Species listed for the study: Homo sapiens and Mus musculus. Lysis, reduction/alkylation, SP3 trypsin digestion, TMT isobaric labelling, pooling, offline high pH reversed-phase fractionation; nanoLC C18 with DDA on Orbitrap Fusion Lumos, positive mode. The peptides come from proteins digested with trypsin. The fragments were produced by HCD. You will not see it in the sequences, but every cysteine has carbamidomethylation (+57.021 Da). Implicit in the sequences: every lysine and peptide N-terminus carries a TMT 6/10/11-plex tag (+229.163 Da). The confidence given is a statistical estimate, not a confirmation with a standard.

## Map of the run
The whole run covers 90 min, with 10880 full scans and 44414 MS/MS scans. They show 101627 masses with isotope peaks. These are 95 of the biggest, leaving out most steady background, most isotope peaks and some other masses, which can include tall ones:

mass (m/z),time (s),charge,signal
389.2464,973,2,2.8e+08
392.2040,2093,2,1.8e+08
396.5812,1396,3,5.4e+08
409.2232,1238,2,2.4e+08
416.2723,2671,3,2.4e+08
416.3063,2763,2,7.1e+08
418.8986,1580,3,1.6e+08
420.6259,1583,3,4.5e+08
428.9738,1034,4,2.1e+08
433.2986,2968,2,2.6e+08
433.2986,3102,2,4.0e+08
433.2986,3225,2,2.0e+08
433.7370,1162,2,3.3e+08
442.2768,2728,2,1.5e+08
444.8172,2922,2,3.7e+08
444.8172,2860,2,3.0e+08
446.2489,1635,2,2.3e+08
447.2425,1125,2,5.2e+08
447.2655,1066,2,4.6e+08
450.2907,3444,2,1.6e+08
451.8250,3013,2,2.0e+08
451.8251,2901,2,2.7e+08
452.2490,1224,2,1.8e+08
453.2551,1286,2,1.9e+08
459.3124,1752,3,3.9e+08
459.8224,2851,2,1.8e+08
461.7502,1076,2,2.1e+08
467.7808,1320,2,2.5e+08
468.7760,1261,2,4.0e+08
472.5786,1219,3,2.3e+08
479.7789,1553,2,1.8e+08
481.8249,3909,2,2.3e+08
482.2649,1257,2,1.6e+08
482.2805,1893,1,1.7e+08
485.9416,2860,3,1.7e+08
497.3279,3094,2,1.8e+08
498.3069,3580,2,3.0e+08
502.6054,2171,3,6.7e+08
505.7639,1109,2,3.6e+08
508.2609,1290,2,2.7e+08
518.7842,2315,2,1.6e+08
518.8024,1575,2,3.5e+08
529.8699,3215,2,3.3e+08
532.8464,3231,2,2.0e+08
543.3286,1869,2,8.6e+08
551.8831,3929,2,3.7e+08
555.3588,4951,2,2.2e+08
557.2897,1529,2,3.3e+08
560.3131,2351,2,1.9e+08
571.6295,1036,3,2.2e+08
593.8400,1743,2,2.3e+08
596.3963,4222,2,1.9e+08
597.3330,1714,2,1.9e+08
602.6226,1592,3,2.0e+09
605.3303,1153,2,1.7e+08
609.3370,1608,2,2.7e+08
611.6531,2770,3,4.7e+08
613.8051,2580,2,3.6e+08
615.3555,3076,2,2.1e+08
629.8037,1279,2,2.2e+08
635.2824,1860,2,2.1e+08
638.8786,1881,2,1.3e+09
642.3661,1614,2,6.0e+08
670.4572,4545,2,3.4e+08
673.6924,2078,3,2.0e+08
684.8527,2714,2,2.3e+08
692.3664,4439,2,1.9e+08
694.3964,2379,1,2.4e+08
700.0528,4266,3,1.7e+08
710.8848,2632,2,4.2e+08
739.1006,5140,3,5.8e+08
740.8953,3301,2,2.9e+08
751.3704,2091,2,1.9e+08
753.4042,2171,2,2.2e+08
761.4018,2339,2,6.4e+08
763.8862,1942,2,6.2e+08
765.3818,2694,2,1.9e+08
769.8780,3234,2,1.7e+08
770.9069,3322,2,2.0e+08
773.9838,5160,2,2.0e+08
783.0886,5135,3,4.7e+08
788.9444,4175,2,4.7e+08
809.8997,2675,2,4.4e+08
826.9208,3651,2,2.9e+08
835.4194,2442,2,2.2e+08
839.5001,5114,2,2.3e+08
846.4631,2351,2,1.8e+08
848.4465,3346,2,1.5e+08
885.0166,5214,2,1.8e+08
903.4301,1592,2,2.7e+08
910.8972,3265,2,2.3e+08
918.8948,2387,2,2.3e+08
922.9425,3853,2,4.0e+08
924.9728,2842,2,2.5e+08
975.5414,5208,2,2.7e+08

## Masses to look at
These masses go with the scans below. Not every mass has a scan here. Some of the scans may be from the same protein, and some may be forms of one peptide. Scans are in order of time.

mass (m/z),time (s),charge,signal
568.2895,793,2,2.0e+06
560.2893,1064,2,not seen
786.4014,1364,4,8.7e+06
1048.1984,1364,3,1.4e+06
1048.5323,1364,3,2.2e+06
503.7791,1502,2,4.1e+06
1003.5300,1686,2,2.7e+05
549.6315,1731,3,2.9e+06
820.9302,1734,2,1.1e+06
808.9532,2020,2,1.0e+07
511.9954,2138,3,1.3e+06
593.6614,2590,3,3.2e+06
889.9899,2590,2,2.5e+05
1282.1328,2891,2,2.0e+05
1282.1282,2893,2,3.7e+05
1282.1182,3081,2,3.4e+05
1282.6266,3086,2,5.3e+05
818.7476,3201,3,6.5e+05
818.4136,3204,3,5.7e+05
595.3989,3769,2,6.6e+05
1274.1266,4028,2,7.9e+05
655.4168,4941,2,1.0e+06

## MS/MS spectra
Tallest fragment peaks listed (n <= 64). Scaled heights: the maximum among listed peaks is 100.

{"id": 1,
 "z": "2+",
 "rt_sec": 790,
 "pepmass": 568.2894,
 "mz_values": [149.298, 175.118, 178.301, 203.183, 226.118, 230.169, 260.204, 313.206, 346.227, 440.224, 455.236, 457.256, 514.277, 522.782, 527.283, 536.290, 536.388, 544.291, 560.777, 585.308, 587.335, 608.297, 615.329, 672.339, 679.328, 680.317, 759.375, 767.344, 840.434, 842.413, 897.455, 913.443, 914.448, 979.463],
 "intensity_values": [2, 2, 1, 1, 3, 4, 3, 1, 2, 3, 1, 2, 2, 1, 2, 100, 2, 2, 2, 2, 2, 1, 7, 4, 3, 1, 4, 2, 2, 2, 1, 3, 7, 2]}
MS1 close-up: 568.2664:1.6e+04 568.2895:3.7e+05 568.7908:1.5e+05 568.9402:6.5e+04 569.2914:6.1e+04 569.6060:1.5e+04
Peptide candidates:
- M[Oxidation]SSGAPQGR | fairly confident, 90%
Protein: Nuclear mitotic apparatus protein 1 (Numa1, E9Q7G0)
Interpreted peaks: {"536.290": "prec-CH4SO++", "615.329": "b5-CH4SO", "230.169": "tag ion", "759.375": "y8", "672.339": "y7", "679.328": "b5", "440.224": "y4-NH3", "175.118": "y1", "544.291": "b4-CH4SO", "585.308": "y6", "457.256": "y4", "608.297": "b4"}

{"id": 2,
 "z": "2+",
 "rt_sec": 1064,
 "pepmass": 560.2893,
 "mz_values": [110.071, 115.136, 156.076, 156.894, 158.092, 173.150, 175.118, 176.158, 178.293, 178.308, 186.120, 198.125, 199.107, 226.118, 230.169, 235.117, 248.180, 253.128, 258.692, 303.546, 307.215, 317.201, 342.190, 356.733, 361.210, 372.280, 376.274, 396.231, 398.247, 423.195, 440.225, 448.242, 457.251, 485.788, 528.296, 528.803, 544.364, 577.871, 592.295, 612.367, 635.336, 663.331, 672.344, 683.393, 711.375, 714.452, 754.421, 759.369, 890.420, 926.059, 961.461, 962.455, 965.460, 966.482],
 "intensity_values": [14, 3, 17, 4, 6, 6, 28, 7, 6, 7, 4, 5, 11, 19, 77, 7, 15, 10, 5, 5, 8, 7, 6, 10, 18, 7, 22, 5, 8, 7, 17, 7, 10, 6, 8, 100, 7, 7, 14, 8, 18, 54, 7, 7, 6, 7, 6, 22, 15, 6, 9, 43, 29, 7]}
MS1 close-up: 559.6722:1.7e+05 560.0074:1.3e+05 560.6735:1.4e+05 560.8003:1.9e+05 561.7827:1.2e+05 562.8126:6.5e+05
Compared with scan 1, this peptide measures about 16.00 Da lighter. The peaks in common include that scan's y1, y4, y7 and y8. Moved by the same mass: scan 1's b4 to 592.295, b5 to 663.331.
Peptide candidates:
- MSSGAPQGR | fairly confident, 95%
Protein: Nuclear mitotic apparatus protein 1 (Numa1, E9Q7G0)
Interpreted peaks: {"230.169": "tag ion", "663.331": "b5", "175.118": "y1", "759.369": "y8", "226.118": "internal GAP", "635.336": "a5", "361.210": "b1", "440.225": "y4-NH3", "592.295": "b4", "457.251": "y4", "672.344": "y7", "448.242": "b2", "342.190": "y3-H2O", "158.092": "y1-NH3"}

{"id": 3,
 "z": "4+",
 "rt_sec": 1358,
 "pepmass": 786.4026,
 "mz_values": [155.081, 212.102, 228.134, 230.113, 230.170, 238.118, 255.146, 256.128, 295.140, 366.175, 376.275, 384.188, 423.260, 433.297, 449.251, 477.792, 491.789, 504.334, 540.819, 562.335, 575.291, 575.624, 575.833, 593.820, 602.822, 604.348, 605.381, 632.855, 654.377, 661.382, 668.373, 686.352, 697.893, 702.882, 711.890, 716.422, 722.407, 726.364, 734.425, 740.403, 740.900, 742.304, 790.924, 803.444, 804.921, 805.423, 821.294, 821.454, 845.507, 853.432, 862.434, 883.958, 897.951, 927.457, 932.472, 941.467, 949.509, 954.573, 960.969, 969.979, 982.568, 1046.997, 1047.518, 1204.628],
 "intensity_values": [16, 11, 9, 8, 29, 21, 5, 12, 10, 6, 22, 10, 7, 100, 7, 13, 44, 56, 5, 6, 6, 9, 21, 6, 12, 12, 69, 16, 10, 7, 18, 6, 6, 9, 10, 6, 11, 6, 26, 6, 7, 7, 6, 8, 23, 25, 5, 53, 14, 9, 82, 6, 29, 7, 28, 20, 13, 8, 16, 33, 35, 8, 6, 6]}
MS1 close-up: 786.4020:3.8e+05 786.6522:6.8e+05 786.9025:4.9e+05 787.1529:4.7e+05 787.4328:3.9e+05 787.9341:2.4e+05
Peptide candidates:
- EKEHPAGGASGEDASGPGTQSETAGK | confident, 99%
Protein: Nuclear mitotic apparatus protein 1 (Numa1, E9Q7G0)
Interpreted peaks: {"433.297": "y2", "862.434": "b13++", "605.381": "y4", "504.334": "y3", "821.454": "y6", "491.789": "b4++", "982.568": "b4", "969.979": "b16++", "897.951": "b14++", "230.170": "tag ion", "734.425": "y5", "805.423": "b12++ isotope", "804.921": "b12++", "376.275": "y1", "238.118": "internal PGT-H2O", "575.833": "b6++", "941.467": "b15++", "668.373": "b9++", "960.969": "b16-H2O++", "155.081": "internal GP", "632.855": "b8++", "845.507": "b3", "949.509": "y7", "604.348": "b7++", "256.128": "internal PGT", "602.822": "y10++", "212.102": "internal GPG", "711.890": "b10++", "384.188": "internal PGTQ", "853.432": "b13-H2O++", "575.624": "b13+++ isotope", "702.882": "b10-H2O++", "803.444": "y6-H2O", "954.573": "a4", "230.113": "internal TQ", "423.260": "b3++", "740.900": "b11++ isotope", "575.291": "b13+++", "593.820": "y10-H2O++", "1204.628": "y10", "740.403": "b11++"}

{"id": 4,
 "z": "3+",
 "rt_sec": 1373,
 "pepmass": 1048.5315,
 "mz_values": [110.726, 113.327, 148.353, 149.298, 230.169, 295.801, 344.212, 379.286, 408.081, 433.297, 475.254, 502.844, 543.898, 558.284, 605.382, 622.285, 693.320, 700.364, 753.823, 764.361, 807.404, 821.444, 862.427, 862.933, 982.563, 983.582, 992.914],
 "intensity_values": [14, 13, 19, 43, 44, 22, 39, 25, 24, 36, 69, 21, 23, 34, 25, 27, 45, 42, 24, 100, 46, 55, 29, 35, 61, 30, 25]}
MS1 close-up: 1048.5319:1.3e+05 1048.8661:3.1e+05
Peptide candidates:
- EKEHPAGGASGEDASGPGTQSETAGK with an M+1 precursor | tentative, 60%
Protein: Nuclear mitotic apparatus protein 1 (Numa1, E9Q7G0), if the peptide is right
Interpreted peaks: {"475.254": "y7++", "982.563": "b4", "821.444": "y6", "230.169": "tag ion", "433.297": "y2", "862.933": "b13++ isotope", "862.427": "b13++", "605.382": "y4"}

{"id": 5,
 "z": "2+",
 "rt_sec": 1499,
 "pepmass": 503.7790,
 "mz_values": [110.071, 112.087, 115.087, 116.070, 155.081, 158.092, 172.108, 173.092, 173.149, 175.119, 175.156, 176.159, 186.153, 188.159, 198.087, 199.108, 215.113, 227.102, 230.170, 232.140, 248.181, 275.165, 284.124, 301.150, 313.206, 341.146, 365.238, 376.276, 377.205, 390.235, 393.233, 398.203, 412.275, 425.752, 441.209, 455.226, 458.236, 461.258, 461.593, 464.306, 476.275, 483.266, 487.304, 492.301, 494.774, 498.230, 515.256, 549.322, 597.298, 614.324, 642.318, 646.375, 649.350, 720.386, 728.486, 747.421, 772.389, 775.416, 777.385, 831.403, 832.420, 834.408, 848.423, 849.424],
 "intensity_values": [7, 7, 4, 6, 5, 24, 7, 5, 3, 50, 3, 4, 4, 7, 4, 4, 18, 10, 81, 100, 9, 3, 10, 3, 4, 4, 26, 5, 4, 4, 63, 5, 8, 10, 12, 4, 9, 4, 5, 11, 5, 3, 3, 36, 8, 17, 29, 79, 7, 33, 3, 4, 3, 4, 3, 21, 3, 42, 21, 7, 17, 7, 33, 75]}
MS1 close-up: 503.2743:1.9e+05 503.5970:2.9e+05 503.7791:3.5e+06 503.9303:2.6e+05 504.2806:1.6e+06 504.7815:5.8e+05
Peptide candidates:
- YVGPEGR | confident, 99%
Protein: TBC1 domain family member 17 (Tbc1d17, Q8BYH7)
Interpreted peaks: {"232.140": "y2", "230.170": "tag ion", "549.322": "b3", "393.233": "b1", "175.119": "y1", "775.416": "b5", "492.301": "b2", "614.324": "y6", "515.256": "y5", "365.238": "a1", "158.092": "y1-NH3", "747.421": "a5", "215.113": "y2-NH3", "498.230": "y5-NH3", "441.209": "y4-NH3", "464.306": "a2", "227.102": "internal PE", "284.124": "internal GPE", "458.236": "y4", "494.774": "prec-H2O++", "112.087": "Imm-R-NH3", "597.298": "y6-NH3", "155.081": "internal GP", "199.108": "internal PE-CO", "341.146": "internal GPEG", "646.375": "b4"}

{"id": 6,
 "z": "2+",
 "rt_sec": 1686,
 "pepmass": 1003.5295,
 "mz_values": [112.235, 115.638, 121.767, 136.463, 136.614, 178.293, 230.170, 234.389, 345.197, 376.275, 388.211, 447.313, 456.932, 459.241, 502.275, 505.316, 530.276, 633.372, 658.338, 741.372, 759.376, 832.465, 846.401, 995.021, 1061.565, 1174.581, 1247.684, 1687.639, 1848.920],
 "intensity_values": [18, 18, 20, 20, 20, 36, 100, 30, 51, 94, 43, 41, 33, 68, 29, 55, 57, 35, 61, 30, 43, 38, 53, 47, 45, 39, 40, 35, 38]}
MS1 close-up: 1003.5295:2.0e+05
Peptide candidates:
- DNAQTSVTQAQQEK | confident, 99%
Protein: Nuclear mitotic apparatus protein 1 (Numa1, E9Q7G0)
Interpreted peaks: {"230.170": "tag ion", "376.275": "y1", "459.241": "b2", "658.338": "b4", "530.276": "b3", "505.316": "y2", "846.401": "b6", "345.197": "b1", "995.021": "prec-NH3++", "1061.565": "y7", "759.376": "b5", "1247.684": "y9", "1174.581": "b9", "832.465": "y5", "633.372": "y3", "741.372": "b5-H2O", "502.275": "a3"}

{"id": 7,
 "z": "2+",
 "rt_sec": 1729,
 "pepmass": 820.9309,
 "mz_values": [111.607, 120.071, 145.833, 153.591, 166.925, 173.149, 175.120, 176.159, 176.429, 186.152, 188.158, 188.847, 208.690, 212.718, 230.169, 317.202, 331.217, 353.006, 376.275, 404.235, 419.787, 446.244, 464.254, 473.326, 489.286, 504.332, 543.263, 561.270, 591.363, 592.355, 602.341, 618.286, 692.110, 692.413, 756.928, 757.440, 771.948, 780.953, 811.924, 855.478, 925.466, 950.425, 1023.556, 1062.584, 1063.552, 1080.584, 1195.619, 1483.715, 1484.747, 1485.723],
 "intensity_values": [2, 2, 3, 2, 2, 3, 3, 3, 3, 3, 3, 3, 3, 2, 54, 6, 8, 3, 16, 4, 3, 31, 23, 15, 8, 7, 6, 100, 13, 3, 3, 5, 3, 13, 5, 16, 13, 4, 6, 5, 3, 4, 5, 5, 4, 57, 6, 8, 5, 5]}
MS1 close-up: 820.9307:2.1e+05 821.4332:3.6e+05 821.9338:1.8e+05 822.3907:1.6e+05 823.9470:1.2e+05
Peptide candidates:
- TDN[Deamidated]GPAYTSQK | confident, 99%
Protein: Putative gag-pol protein (gag-pol, A0A346I7J8)
Interpreted peaks: {"561.270": "b3", "1080.584": "y8", "230.169": "tag ion", "446.244": "b2", "376.275": "y1", "692.413": "y4", "591.363": "y3", "331.217": "b1", "504.332": "y2", "1195.619": "y9", "543.263": "b3-H2O", "811.924": "prec-H2O++", "1023.556": "y7", "618.286": "b4", "1062.584": "y8-H2O", "855.478": "y5", "1063.552": "y8-NH3"}

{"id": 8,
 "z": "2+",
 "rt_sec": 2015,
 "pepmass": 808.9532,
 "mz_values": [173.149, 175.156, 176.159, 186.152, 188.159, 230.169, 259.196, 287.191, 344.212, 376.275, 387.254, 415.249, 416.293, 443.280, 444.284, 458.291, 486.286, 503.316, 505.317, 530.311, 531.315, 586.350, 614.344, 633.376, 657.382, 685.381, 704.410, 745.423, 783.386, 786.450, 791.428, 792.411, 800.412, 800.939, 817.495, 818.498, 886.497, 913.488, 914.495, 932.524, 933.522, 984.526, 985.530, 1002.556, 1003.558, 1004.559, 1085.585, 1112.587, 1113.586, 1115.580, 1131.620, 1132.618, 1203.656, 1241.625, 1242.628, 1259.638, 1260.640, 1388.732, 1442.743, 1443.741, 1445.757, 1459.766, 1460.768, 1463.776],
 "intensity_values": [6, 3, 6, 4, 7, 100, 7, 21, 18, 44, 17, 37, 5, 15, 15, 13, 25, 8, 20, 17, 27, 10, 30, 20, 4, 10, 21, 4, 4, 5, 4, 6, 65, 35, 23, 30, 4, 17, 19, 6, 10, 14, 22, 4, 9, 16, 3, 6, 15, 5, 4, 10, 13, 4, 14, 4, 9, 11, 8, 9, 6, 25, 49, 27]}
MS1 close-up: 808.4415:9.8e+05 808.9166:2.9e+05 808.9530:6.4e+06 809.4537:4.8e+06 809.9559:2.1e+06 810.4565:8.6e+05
Peptide candidates:
- GQAQADLAQEK | confident, 99%
Protein: Nuclear mitotic apparatus protein 1 (Numa1, E9Q7G0)
Interpreted peaks: {"230.169": "tag ion", "800.412": "b6", "376.275": "y1", "415.249": "b2", "614.344": "b4", "486.286": "b3", "817.495": "y5", "704.410": "y4", "287.191": "b1", "633.376": "y3", "505.317": "y2", "914.495": "b7 isotope", "913.488": "b7", "387.254": "a2", "984.526": "b8", "458.291": "a3", "586.350": "a4", "685.381": "b5", "1003.558": "y7", "259.196": "a1", "932.524": "y6", "1112.587": "b9", "657.382": "a5", "1131.620": "y8", "783.386": "b6-NH3", "1241.625": "b10"}

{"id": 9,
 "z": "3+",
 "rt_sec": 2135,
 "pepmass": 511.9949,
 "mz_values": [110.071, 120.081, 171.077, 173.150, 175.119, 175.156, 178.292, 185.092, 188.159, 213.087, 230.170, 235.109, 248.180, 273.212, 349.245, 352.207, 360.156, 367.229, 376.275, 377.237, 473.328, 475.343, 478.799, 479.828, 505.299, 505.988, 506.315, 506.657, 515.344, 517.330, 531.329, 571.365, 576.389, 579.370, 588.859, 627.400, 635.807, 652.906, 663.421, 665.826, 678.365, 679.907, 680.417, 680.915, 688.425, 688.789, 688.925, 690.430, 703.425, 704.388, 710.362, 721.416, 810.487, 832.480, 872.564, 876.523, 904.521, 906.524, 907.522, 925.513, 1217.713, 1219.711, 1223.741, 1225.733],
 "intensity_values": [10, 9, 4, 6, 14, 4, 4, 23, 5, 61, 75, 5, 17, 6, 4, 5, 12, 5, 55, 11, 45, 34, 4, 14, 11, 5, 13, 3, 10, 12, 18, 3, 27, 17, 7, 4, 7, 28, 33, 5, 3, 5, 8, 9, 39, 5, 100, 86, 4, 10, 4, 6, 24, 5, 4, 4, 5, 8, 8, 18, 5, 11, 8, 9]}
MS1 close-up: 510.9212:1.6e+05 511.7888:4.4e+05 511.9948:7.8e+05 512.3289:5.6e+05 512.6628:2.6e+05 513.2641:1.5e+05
Peptide candidates:
- FQAQKPK | confident, 99%
Protein: Leydig cell tumor 10 kDa protein homolog (D8Ertd738e, Q8R1F0)
Interpreted peaks: {"230.170": "tag ion", "376.275": "y1", "473.328": "y2", "531.329": "b5++", "579.370": "y6++", "479.828": "y4++", "506.315": "prec-NH3+++", "377.237": "b1", "505.299": "b2", "704.388": "b4", "515.344": "y5++", "120.081": "Imm-F", "505.988": "prec-H2O+++", "349.245": "a1"}

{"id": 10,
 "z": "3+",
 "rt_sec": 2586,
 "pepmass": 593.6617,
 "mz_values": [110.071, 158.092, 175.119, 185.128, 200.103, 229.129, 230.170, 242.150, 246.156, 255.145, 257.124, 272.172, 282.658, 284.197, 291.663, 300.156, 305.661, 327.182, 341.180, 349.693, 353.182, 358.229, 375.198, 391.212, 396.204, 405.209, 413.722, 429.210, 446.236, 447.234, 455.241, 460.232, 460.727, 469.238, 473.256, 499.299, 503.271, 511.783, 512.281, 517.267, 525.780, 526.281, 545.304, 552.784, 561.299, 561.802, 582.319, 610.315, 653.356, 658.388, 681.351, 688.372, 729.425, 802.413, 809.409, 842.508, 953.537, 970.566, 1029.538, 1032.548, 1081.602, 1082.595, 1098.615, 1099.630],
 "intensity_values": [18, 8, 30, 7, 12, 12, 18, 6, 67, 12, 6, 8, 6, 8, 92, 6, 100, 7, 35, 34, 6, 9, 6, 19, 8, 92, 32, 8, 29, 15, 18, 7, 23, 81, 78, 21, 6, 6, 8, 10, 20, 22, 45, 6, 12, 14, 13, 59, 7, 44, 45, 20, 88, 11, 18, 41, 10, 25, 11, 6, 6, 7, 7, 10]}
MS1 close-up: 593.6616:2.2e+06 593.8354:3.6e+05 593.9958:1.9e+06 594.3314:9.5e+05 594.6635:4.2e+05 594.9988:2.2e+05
Peptide candidates:
- QDHAQQLAIVAEAR | confident, 99%
Protein: Nuclear mitotic apparatus protein 1 (Numa1, E9Q7G0)
Interpreted peaks: {"305.661": "b3++", "405.209": "b5++", "729.425": "y7", "469.238": "b6++", "473.256": "b2", "246.156": "y2", "610.315": "b3", "545.304": "y5", "681.351": "b4", "658.388": "y6", "842.508": "y8", "341.180": "b4++", "175.119": "y1", "446.236": "y4", "970.566": "y9", "460.727": "b6-NH3++", "526.281": "b7++ isotope", "525.780": "b7++", "110.071": "Imm-H", "230.170": "tag ion", "455.241": "b2-H2O", "809.409": "b5", "561.802": "b8++ isotope", "582.319": "a3", "229.129": "y2-NH3", "561.299": "b8++", "200.103": "internal AQ", "953.537": "y9-NH3", "517.267": "b7-NH3++", "358.229": "b1", "396.204": "b5-H2O++", "158.092": "y1-NH3", "284.197": "internal AIV", "429.210": "y4-NH3", "185.128": "internal LA", "653.356": "a4", "460.232": "b6-H2O++", "552.784": "b8-NH3++", "300.156": "internal VAE", "242.150": "internal QL", "1032.548": "b7-H2O", "375.198": "y3", "1081.602": "y10-NH3", "257.124": "internal QQ"}

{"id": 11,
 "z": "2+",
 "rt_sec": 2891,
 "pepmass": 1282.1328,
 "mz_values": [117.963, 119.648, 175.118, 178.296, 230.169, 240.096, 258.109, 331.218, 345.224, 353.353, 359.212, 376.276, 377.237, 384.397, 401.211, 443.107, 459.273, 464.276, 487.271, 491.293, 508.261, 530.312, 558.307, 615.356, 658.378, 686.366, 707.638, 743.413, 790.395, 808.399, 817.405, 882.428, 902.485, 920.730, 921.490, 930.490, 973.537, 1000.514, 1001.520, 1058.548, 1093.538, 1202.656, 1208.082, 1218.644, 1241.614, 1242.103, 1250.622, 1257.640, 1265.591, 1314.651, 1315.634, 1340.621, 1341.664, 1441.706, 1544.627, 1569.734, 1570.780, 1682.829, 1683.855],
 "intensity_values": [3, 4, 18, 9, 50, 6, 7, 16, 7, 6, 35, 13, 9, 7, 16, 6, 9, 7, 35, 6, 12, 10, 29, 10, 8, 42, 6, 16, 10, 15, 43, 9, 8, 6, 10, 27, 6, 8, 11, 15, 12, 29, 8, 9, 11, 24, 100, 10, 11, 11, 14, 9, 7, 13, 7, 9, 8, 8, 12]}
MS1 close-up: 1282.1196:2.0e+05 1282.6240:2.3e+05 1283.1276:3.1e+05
Peptide candidates:
- EQAQMLQTM[Oxidation]QEQEQAAQGLR | fairly confident, 90%
Protein: Nuclear mitotic apparatus protein 1 (Numa1, E9Q7G0)
Interpreted peaks: {"230.169": "tag ion", "817.405": "b5", "686.366": "b4", "359.212": "b1", "487.271": "b2", "558.307": "b3", "930.490": "b6", "175.118": "y1", "743.413": "y7", "331.218": "a1", "1058.548": "b7", "1441.706": "y13-CH4SO", "530.312": "a3", "615.356": "y6", "459.273": "a2", "1000.514": "y9", "345.224": "y3"}

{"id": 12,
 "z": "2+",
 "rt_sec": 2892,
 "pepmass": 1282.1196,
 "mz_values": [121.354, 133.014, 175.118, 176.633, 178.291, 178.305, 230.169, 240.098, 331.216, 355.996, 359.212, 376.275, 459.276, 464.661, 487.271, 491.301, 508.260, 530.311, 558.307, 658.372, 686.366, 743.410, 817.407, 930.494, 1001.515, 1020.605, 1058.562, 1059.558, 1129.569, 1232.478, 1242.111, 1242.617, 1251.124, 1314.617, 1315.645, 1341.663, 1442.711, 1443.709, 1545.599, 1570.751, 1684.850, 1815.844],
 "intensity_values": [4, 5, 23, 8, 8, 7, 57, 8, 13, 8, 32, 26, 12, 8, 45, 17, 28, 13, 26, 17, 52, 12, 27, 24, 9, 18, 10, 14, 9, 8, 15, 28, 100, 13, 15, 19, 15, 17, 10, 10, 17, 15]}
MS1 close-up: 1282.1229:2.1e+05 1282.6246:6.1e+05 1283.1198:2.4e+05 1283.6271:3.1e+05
The same precursor as scan 11 and at about the same time. Recurring here: scan 11's b2, b3, b4, b5, b6, b7, y1 and y7.
Peptide candidates:
- EQAQMLQTM[Oxidation]QEQEQAAQGLR | confident, 99%
Protein: Nuclear mitotic apparatus protein 1 (Numa1, E9Q7G0)
Interpreted peaks: {"230.169": "tag ion", "686.366": "b4", "487.271": "b2", "359.212": "b1", "817.407": "b5", "558.307": "b3", "930.494": "b6", "175.118": "y1", "658.372": "a4", "331.216": "a1", "530.311": "a3", "743.410": "y7", "459.276": "a2", "1058.562": "b7", "1129.569": "y10"}

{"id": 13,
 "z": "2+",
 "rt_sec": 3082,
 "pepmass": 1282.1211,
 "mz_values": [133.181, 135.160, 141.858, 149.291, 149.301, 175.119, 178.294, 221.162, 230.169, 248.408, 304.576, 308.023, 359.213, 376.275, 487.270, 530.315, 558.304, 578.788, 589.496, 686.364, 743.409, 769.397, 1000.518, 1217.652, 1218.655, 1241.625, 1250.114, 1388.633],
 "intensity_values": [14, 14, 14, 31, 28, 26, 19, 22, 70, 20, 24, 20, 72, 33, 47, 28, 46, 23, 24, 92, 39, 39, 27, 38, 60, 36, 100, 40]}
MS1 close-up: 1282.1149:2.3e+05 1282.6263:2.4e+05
The same precursor as scan 12, but 3 min later. A modification may sit on another residue here, which would move the fragments between the two sites. The peaks in common include that scan's b1, b2, b3, b4, y1 and y7.
Peptide candidates:
- EQAQM[Oxidation]LQTMQEQEQAAQGLR | leaning, 65%
- EQAQMLQTM[Oxidation]QEQEQAAQGLR | doubtful, 25%
Too few site-determining ions to place the modification firmly.
Protein: Nuclear mitotic apparatus protein 1 (Numa1, E9Q7G0)
Interpreted peaks (first sequence): {"1250.114": "prec-CH4SO++", "686.364": "b4", "359.213": "b1", "230.169": "tag ion", "487.270": "b2", "558.304": "b3", "1388.633": "y12", "769.397": "b5-CH4SO", "743.409": "y7", "530.315": "a3", "1000.518": "y9", "175.119": "y1"}

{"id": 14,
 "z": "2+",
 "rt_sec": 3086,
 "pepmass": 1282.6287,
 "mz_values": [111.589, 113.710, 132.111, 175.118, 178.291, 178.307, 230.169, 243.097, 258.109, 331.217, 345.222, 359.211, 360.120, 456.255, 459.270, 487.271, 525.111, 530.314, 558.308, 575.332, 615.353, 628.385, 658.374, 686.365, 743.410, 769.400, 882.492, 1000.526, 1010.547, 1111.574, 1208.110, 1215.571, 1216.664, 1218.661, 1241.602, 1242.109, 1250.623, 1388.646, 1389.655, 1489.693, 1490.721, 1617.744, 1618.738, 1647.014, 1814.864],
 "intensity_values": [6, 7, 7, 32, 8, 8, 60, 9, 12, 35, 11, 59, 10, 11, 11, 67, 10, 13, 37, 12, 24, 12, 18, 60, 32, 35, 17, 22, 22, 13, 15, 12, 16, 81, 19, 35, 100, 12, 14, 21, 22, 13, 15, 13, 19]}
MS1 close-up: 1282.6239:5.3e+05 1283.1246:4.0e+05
Peptide candidates:
- EQAQM[Oxidation]LQTMQEQEQAAQGLR with an M+1 precursor | confident, 99%
Protein: Nuclear mitotic apparatus protein 1 (Numa1, E9Q7G0)
Interpreted peaks: {"487.271": "b2", "230.169": "tag ion", "686.365": "b4", "359.211": "b1", "558.308": "b3", "769.400": "b5-CH4SO", "331.217": "a1", "175.118": "y1", "743.410": "y7", "615.353": "y6", "1010.547": "b7-CH4SO", "1000.526": "y9", "1489.693": "y13", "1618.738": "y14 isotope", "1389.655": "y12 isotope", "530.314": "a3", "1617.744": "y14", "258.109": "internal QE", "1388.646": "y12", "345.222": "y3", "456.255": "y4-NH3", "459.270": "a2"}

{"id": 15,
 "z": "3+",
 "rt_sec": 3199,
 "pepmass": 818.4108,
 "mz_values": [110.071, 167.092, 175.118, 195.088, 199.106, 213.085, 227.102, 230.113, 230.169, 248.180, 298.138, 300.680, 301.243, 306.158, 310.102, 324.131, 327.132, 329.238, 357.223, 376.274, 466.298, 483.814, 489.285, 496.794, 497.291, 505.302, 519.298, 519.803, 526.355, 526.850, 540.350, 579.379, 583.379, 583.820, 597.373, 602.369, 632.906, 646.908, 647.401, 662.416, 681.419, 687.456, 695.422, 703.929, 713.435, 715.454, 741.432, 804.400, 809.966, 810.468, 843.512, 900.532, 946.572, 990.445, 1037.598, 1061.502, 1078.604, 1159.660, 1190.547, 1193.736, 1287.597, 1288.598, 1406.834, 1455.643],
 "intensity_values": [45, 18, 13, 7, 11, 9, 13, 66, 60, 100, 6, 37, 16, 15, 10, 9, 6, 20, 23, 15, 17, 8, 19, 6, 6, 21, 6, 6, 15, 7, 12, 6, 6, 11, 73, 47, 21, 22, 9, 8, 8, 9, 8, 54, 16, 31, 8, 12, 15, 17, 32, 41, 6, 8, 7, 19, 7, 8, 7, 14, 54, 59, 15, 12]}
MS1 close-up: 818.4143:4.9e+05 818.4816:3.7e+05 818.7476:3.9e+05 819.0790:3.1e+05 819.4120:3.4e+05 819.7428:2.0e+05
Peptide candidates:
- TGTLIQGHEPEAGEAQLGEMR | confident, 99%
Protein: Zinc finger protein 516 (Znf516, Q7TSH3)
Interpreted peaks: {"230.169": "tag ion", "1288.598": "y12 isotope", "1287.597": "y12", "602.369": "b4", "110.071": "Imm-H", "900.532": "b7", "843.512": "b6", "715.454": "b5", "489.285": "b3", "1061.502": "y10", "306.158": "y2", "175.118": "y1", "804.400": "y7", "583.820": "b9++", "687.456": "a5", "324.131": "internal GHE", "1190.547": "y11", "1037.598": "b8", "519.803": "b8++ isotope", "298.138": "internal PEA", "519.298": "b8++"}

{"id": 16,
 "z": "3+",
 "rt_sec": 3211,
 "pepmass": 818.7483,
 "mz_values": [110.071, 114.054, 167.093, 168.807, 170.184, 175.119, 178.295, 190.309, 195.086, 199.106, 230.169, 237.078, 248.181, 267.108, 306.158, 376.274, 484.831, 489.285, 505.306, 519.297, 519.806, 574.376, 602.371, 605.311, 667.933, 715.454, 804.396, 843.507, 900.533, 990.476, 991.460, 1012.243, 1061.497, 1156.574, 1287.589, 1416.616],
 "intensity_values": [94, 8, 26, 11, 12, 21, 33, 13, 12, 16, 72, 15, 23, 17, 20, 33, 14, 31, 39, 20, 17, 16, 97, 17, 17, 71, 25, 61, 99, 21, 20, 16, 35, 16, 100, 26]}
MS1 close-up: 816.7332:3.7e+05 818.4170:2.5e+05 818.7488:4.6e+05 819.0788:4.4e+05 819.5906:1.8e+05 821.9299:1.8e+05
Peptide candidates:
- TGTLIQGHEPEAGEAQLGEMR with an M+1 precursor | confident, 99%
Protein: Zinc finger protein 516 (Znf516, Q7TSH3)
Interpreted peaks: {"1287.589": "y12", "900.533": "b7", "602.371": "b4", "110.071": "Imm-H", "230.169": "tag ion", "715.454": "b5", "843.507": "b6", "1061.497": "y10", "489.285": "b3", "167.093": "internal GH-CO", "1416.616": "y13", "804.396": "y7", "990.476": "y9", "175.119": "y1", "519.297": "b8++", "306.158": "y2", "605.311": "y5", "267.108": "internal HE", "574.376": "a4", "195.086": "internal GH"}

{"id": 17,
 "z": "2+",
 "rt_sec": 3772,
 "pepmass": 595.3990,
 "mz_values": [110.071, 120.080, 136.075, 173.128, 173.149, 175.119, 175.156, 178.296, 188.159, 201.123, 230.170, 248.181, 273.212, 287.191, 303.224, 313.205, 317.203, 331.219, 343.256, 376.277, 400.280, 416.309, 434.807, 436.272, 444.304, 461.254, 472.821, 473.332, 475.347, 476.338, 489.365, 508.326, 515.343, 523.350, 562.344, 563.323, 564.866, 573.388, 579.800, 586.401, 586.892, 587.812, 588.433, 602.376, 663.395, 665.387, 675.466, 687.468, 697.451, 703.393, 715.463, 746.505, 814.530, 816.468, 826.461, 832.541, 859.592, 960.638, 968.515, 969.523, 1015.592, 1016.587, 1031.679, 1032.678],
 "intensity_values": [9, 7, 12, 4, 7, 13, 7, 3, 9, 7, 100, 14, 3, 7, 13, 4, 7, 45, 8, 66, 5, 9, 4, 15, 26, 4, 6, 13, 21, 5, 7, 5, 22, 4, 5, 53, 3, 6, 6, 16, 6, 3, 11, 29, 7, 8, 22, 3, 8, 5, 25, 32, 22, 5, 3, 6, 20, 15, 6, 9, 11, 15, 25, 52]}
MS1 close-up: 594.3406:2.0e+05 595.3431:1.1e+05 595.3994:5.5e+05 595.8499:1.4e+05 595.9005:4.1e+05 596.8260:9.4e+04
Peptide candidates:
- TIASLVK | confident, 98%
Protein: REST corepressor 3 (Rcor3, Q6PGA0)
Interpreted peaks: {"230.170": "tag ion", "376.277": "y1", "331.219": "b1", "746.505": "y5", "602.376": "b4", "444.304": "b2", "715.463": "b5", "814.530": "b6", "515.343": "b3", "675.466": "y4", "475.347": "y2", "859.592": "y6", "586.401": "prec-H2O++", "303.224": "a1", "588.433": "y3", "416.309": "a2", "697.451": "b5-H2O", "201.123": "internal SL", "586.892": "prec-NH3++", "173.128": "internal SL-CO", "687.468": "a5"}

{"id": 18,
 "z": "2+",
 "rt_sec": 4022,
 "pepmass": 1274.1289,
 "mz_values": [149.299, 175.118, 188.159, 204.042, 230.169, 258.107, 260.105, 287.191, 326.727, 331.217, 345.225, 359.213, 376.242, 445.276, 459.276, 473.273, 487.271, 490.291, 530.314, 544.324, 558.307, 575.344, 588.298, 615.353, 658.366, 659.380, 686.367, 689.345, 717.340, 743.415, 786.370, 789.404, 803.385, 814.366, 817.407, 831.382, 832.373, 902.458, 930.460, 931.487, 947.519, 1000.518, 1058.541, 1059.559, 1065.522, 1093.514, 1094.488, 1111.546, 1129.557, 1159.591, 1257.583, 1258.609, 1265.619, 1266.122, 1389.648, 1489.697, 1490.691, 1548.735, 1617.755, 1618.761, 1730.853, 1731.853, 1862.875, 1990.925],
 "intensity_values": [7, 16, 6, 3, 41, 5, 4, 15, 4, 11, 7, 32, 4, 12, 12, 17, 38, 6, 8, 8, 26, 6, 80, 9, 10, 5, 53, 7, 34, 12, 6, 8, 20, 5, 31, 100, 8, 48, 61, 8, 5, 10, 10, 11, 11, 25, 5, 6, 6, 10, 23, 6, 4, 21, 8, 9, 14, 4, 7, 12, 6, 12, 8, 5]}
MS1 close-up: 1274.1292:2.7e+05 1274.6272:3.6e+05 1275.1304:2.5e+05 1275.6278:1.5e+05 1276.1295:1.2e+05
Against scan 12, the neutral mass is about 15.98 Da lighter. Recurring here: scan 12's b2, b3, b4, b5, b7, y1, y7 and y10.
Peptide candidates:
- EQAQMLQTMQEQEQAAQGLR | confident, 99%
Protein: Nuclear mitotic apparatus protein 1 (Numa1, E9Q7G0)
Interpreted peaks: {"686.367": "b4", "230.169": "tag ion", "487.271": "b2", "359.213": "b1", "817.407": "b5", "558.307": "b3", "175.118": "y1", "1490.691": "y13 isotope", "743.415": "y7", "1618.761": "y14 isotope", "1731.853": "y15 isotope", "459.276": "a2", "331.217": "a1", "1058.541": "b7", "1159.591": "b8", "1000.518": "y9", "658.366": "a4", "1489.697": "y13", "615.353": "y6", "544.324": "y5", "530.314": "a3", "345.225": "y3", "1617.755": "y14", "1111.546": "y10-H2O", "1730.853": "y15", "1129.557": "y10", "1265.619": "prec-NH3++"}

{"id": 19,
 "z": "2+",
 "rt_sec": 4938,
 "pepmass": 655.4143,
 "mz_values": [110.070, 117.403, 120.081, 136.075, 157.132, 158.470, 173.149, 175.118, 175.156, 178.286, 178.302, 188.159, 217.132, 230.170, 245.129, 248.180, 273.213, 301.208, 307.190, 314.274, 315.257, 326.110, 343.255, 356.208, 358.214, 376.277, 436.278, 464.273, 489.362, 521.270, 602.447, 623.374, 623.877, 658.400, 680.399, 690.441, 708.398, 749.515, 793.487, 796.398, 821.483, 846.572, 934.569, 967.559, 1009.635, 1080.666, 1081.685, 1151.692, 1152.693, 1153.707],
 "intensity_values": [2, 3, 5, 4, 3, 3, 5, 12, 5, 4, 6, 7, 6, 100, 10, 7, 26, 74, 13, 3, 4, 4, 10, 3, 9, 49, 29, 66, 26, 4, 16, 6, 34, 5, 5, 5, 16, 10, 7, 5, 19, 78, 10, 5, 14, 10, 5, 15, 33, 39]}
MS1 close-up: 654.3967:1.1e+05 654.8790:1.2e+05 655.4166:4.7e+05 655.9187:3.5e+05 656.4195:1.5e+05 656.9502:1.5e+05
Peptide candidates:
- AYPFLLK | confident, 99%
Protein: Putative gag-pol protein (gag-pol, A0A346I7J8)
Interpreted peaks: {"230.170": "tag ion", "846.572": "y5", "301.208": "b1", "464.273": "b2", "376.277": "y1", "436.278": "a2", "489.362": "y2", "273.213": "a1", "821.483": "b5", "602.447": "y3", "708.398": "b4", "1009.635": "y6", "749.515": "y4", "245.129": "internal PF", "934.569": "b6", "358.214": "internal PFL", "793.487": "a5", "120.081": "Imm-F", "680.399": "a4", "136.075": "Imm-Y"}

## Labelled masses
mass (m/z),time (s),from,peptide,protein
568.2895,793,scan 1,M[Oxidation]SSGAPQGR,Numa1
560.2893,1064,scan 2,MSSGAPQGR,Numa1
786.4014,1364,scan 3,EKEHPAGGASGEDASGPGTQSETAGK,Numa1
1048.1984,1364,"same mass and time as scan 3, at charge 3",EKEHPAGGASGEDASGPGTQSETAGK,Numa1
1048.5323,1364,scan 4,EKEHPAGGASGEDASGPGTQSETAGK with an M+1 precursor (uncertain),"Numa1, if the peptide is right"
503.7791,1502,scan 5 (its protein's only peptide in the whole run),YVGPEGR,Tbc1d17 (rests on one peptide)
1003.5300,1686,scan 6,DNAQTSVTQAQQEK,Numa1
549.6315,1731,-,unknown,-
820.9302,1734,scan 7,TDN[Deamidated]GPAYTSQK,gag-pol
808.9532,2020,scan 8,GQAQADLAQEK,Numa1
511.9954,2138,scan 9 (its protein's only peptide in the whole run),FQAQKPK,D8Ertd738e (rests on one peptide)
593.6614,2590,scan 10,QDHAQQLAIVAEAR,Numa1
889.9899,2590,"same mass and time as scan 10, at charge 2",QDHAQQLAIVAEAR,Numa1
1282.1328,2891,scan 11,EQAQMLQTM[Oxidation]QEQEQAAQGLR,Numa1
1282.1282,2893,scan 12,EQAQMLQTM[Oxidation]QEQEQAAQGLR,Numa1
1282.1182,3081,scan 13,EQAQM[Oxidation]LQTMQEQEQAAQGLR (site uncertain),Numa1
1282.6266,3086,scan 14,EQAQM[Oxidation]LQTMQEQEQAAQGLR with an M+1 precursor,Numa1
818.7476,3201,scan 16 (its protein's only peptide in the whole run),TGTLIQGHEPEAGEAQLGEMR with an M+1 precursor,Znf516 (rests on one peptide)
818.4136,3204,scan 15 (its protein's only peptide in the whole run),TGTLIQGHEPEAGEAQLGEMR,Znf516 (rests on one peptide)
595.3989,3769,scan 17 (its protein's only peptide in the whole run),TIASLVK,Rcor3 (rests on one peptide)
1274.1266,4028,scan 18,EQAQMLQTMQEQEQAAQGLR,Numa1
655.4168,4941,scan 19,AYPFLLK,gag-pol

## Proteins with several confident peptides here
- Scans 1, 2, 3, 6, 8, 10, 11, 12, 13, 14 and 18: 6 peptides of Nuclear mitotic apparatus protein 1 (Numa1, E9Q7G0). These scans cover residues 525-544, 573-586, 626-639, 1001-1011, 1085-1110 and 1873-1881 of its 2094 residues. Scan 4 may belong here too.
- Scans 7 and 19: 2 peptides of Putative gag-pol protein (gag-pol, A0A346I7J8). These scans cover residues 379-385 and 881-891 of its 1067 residues.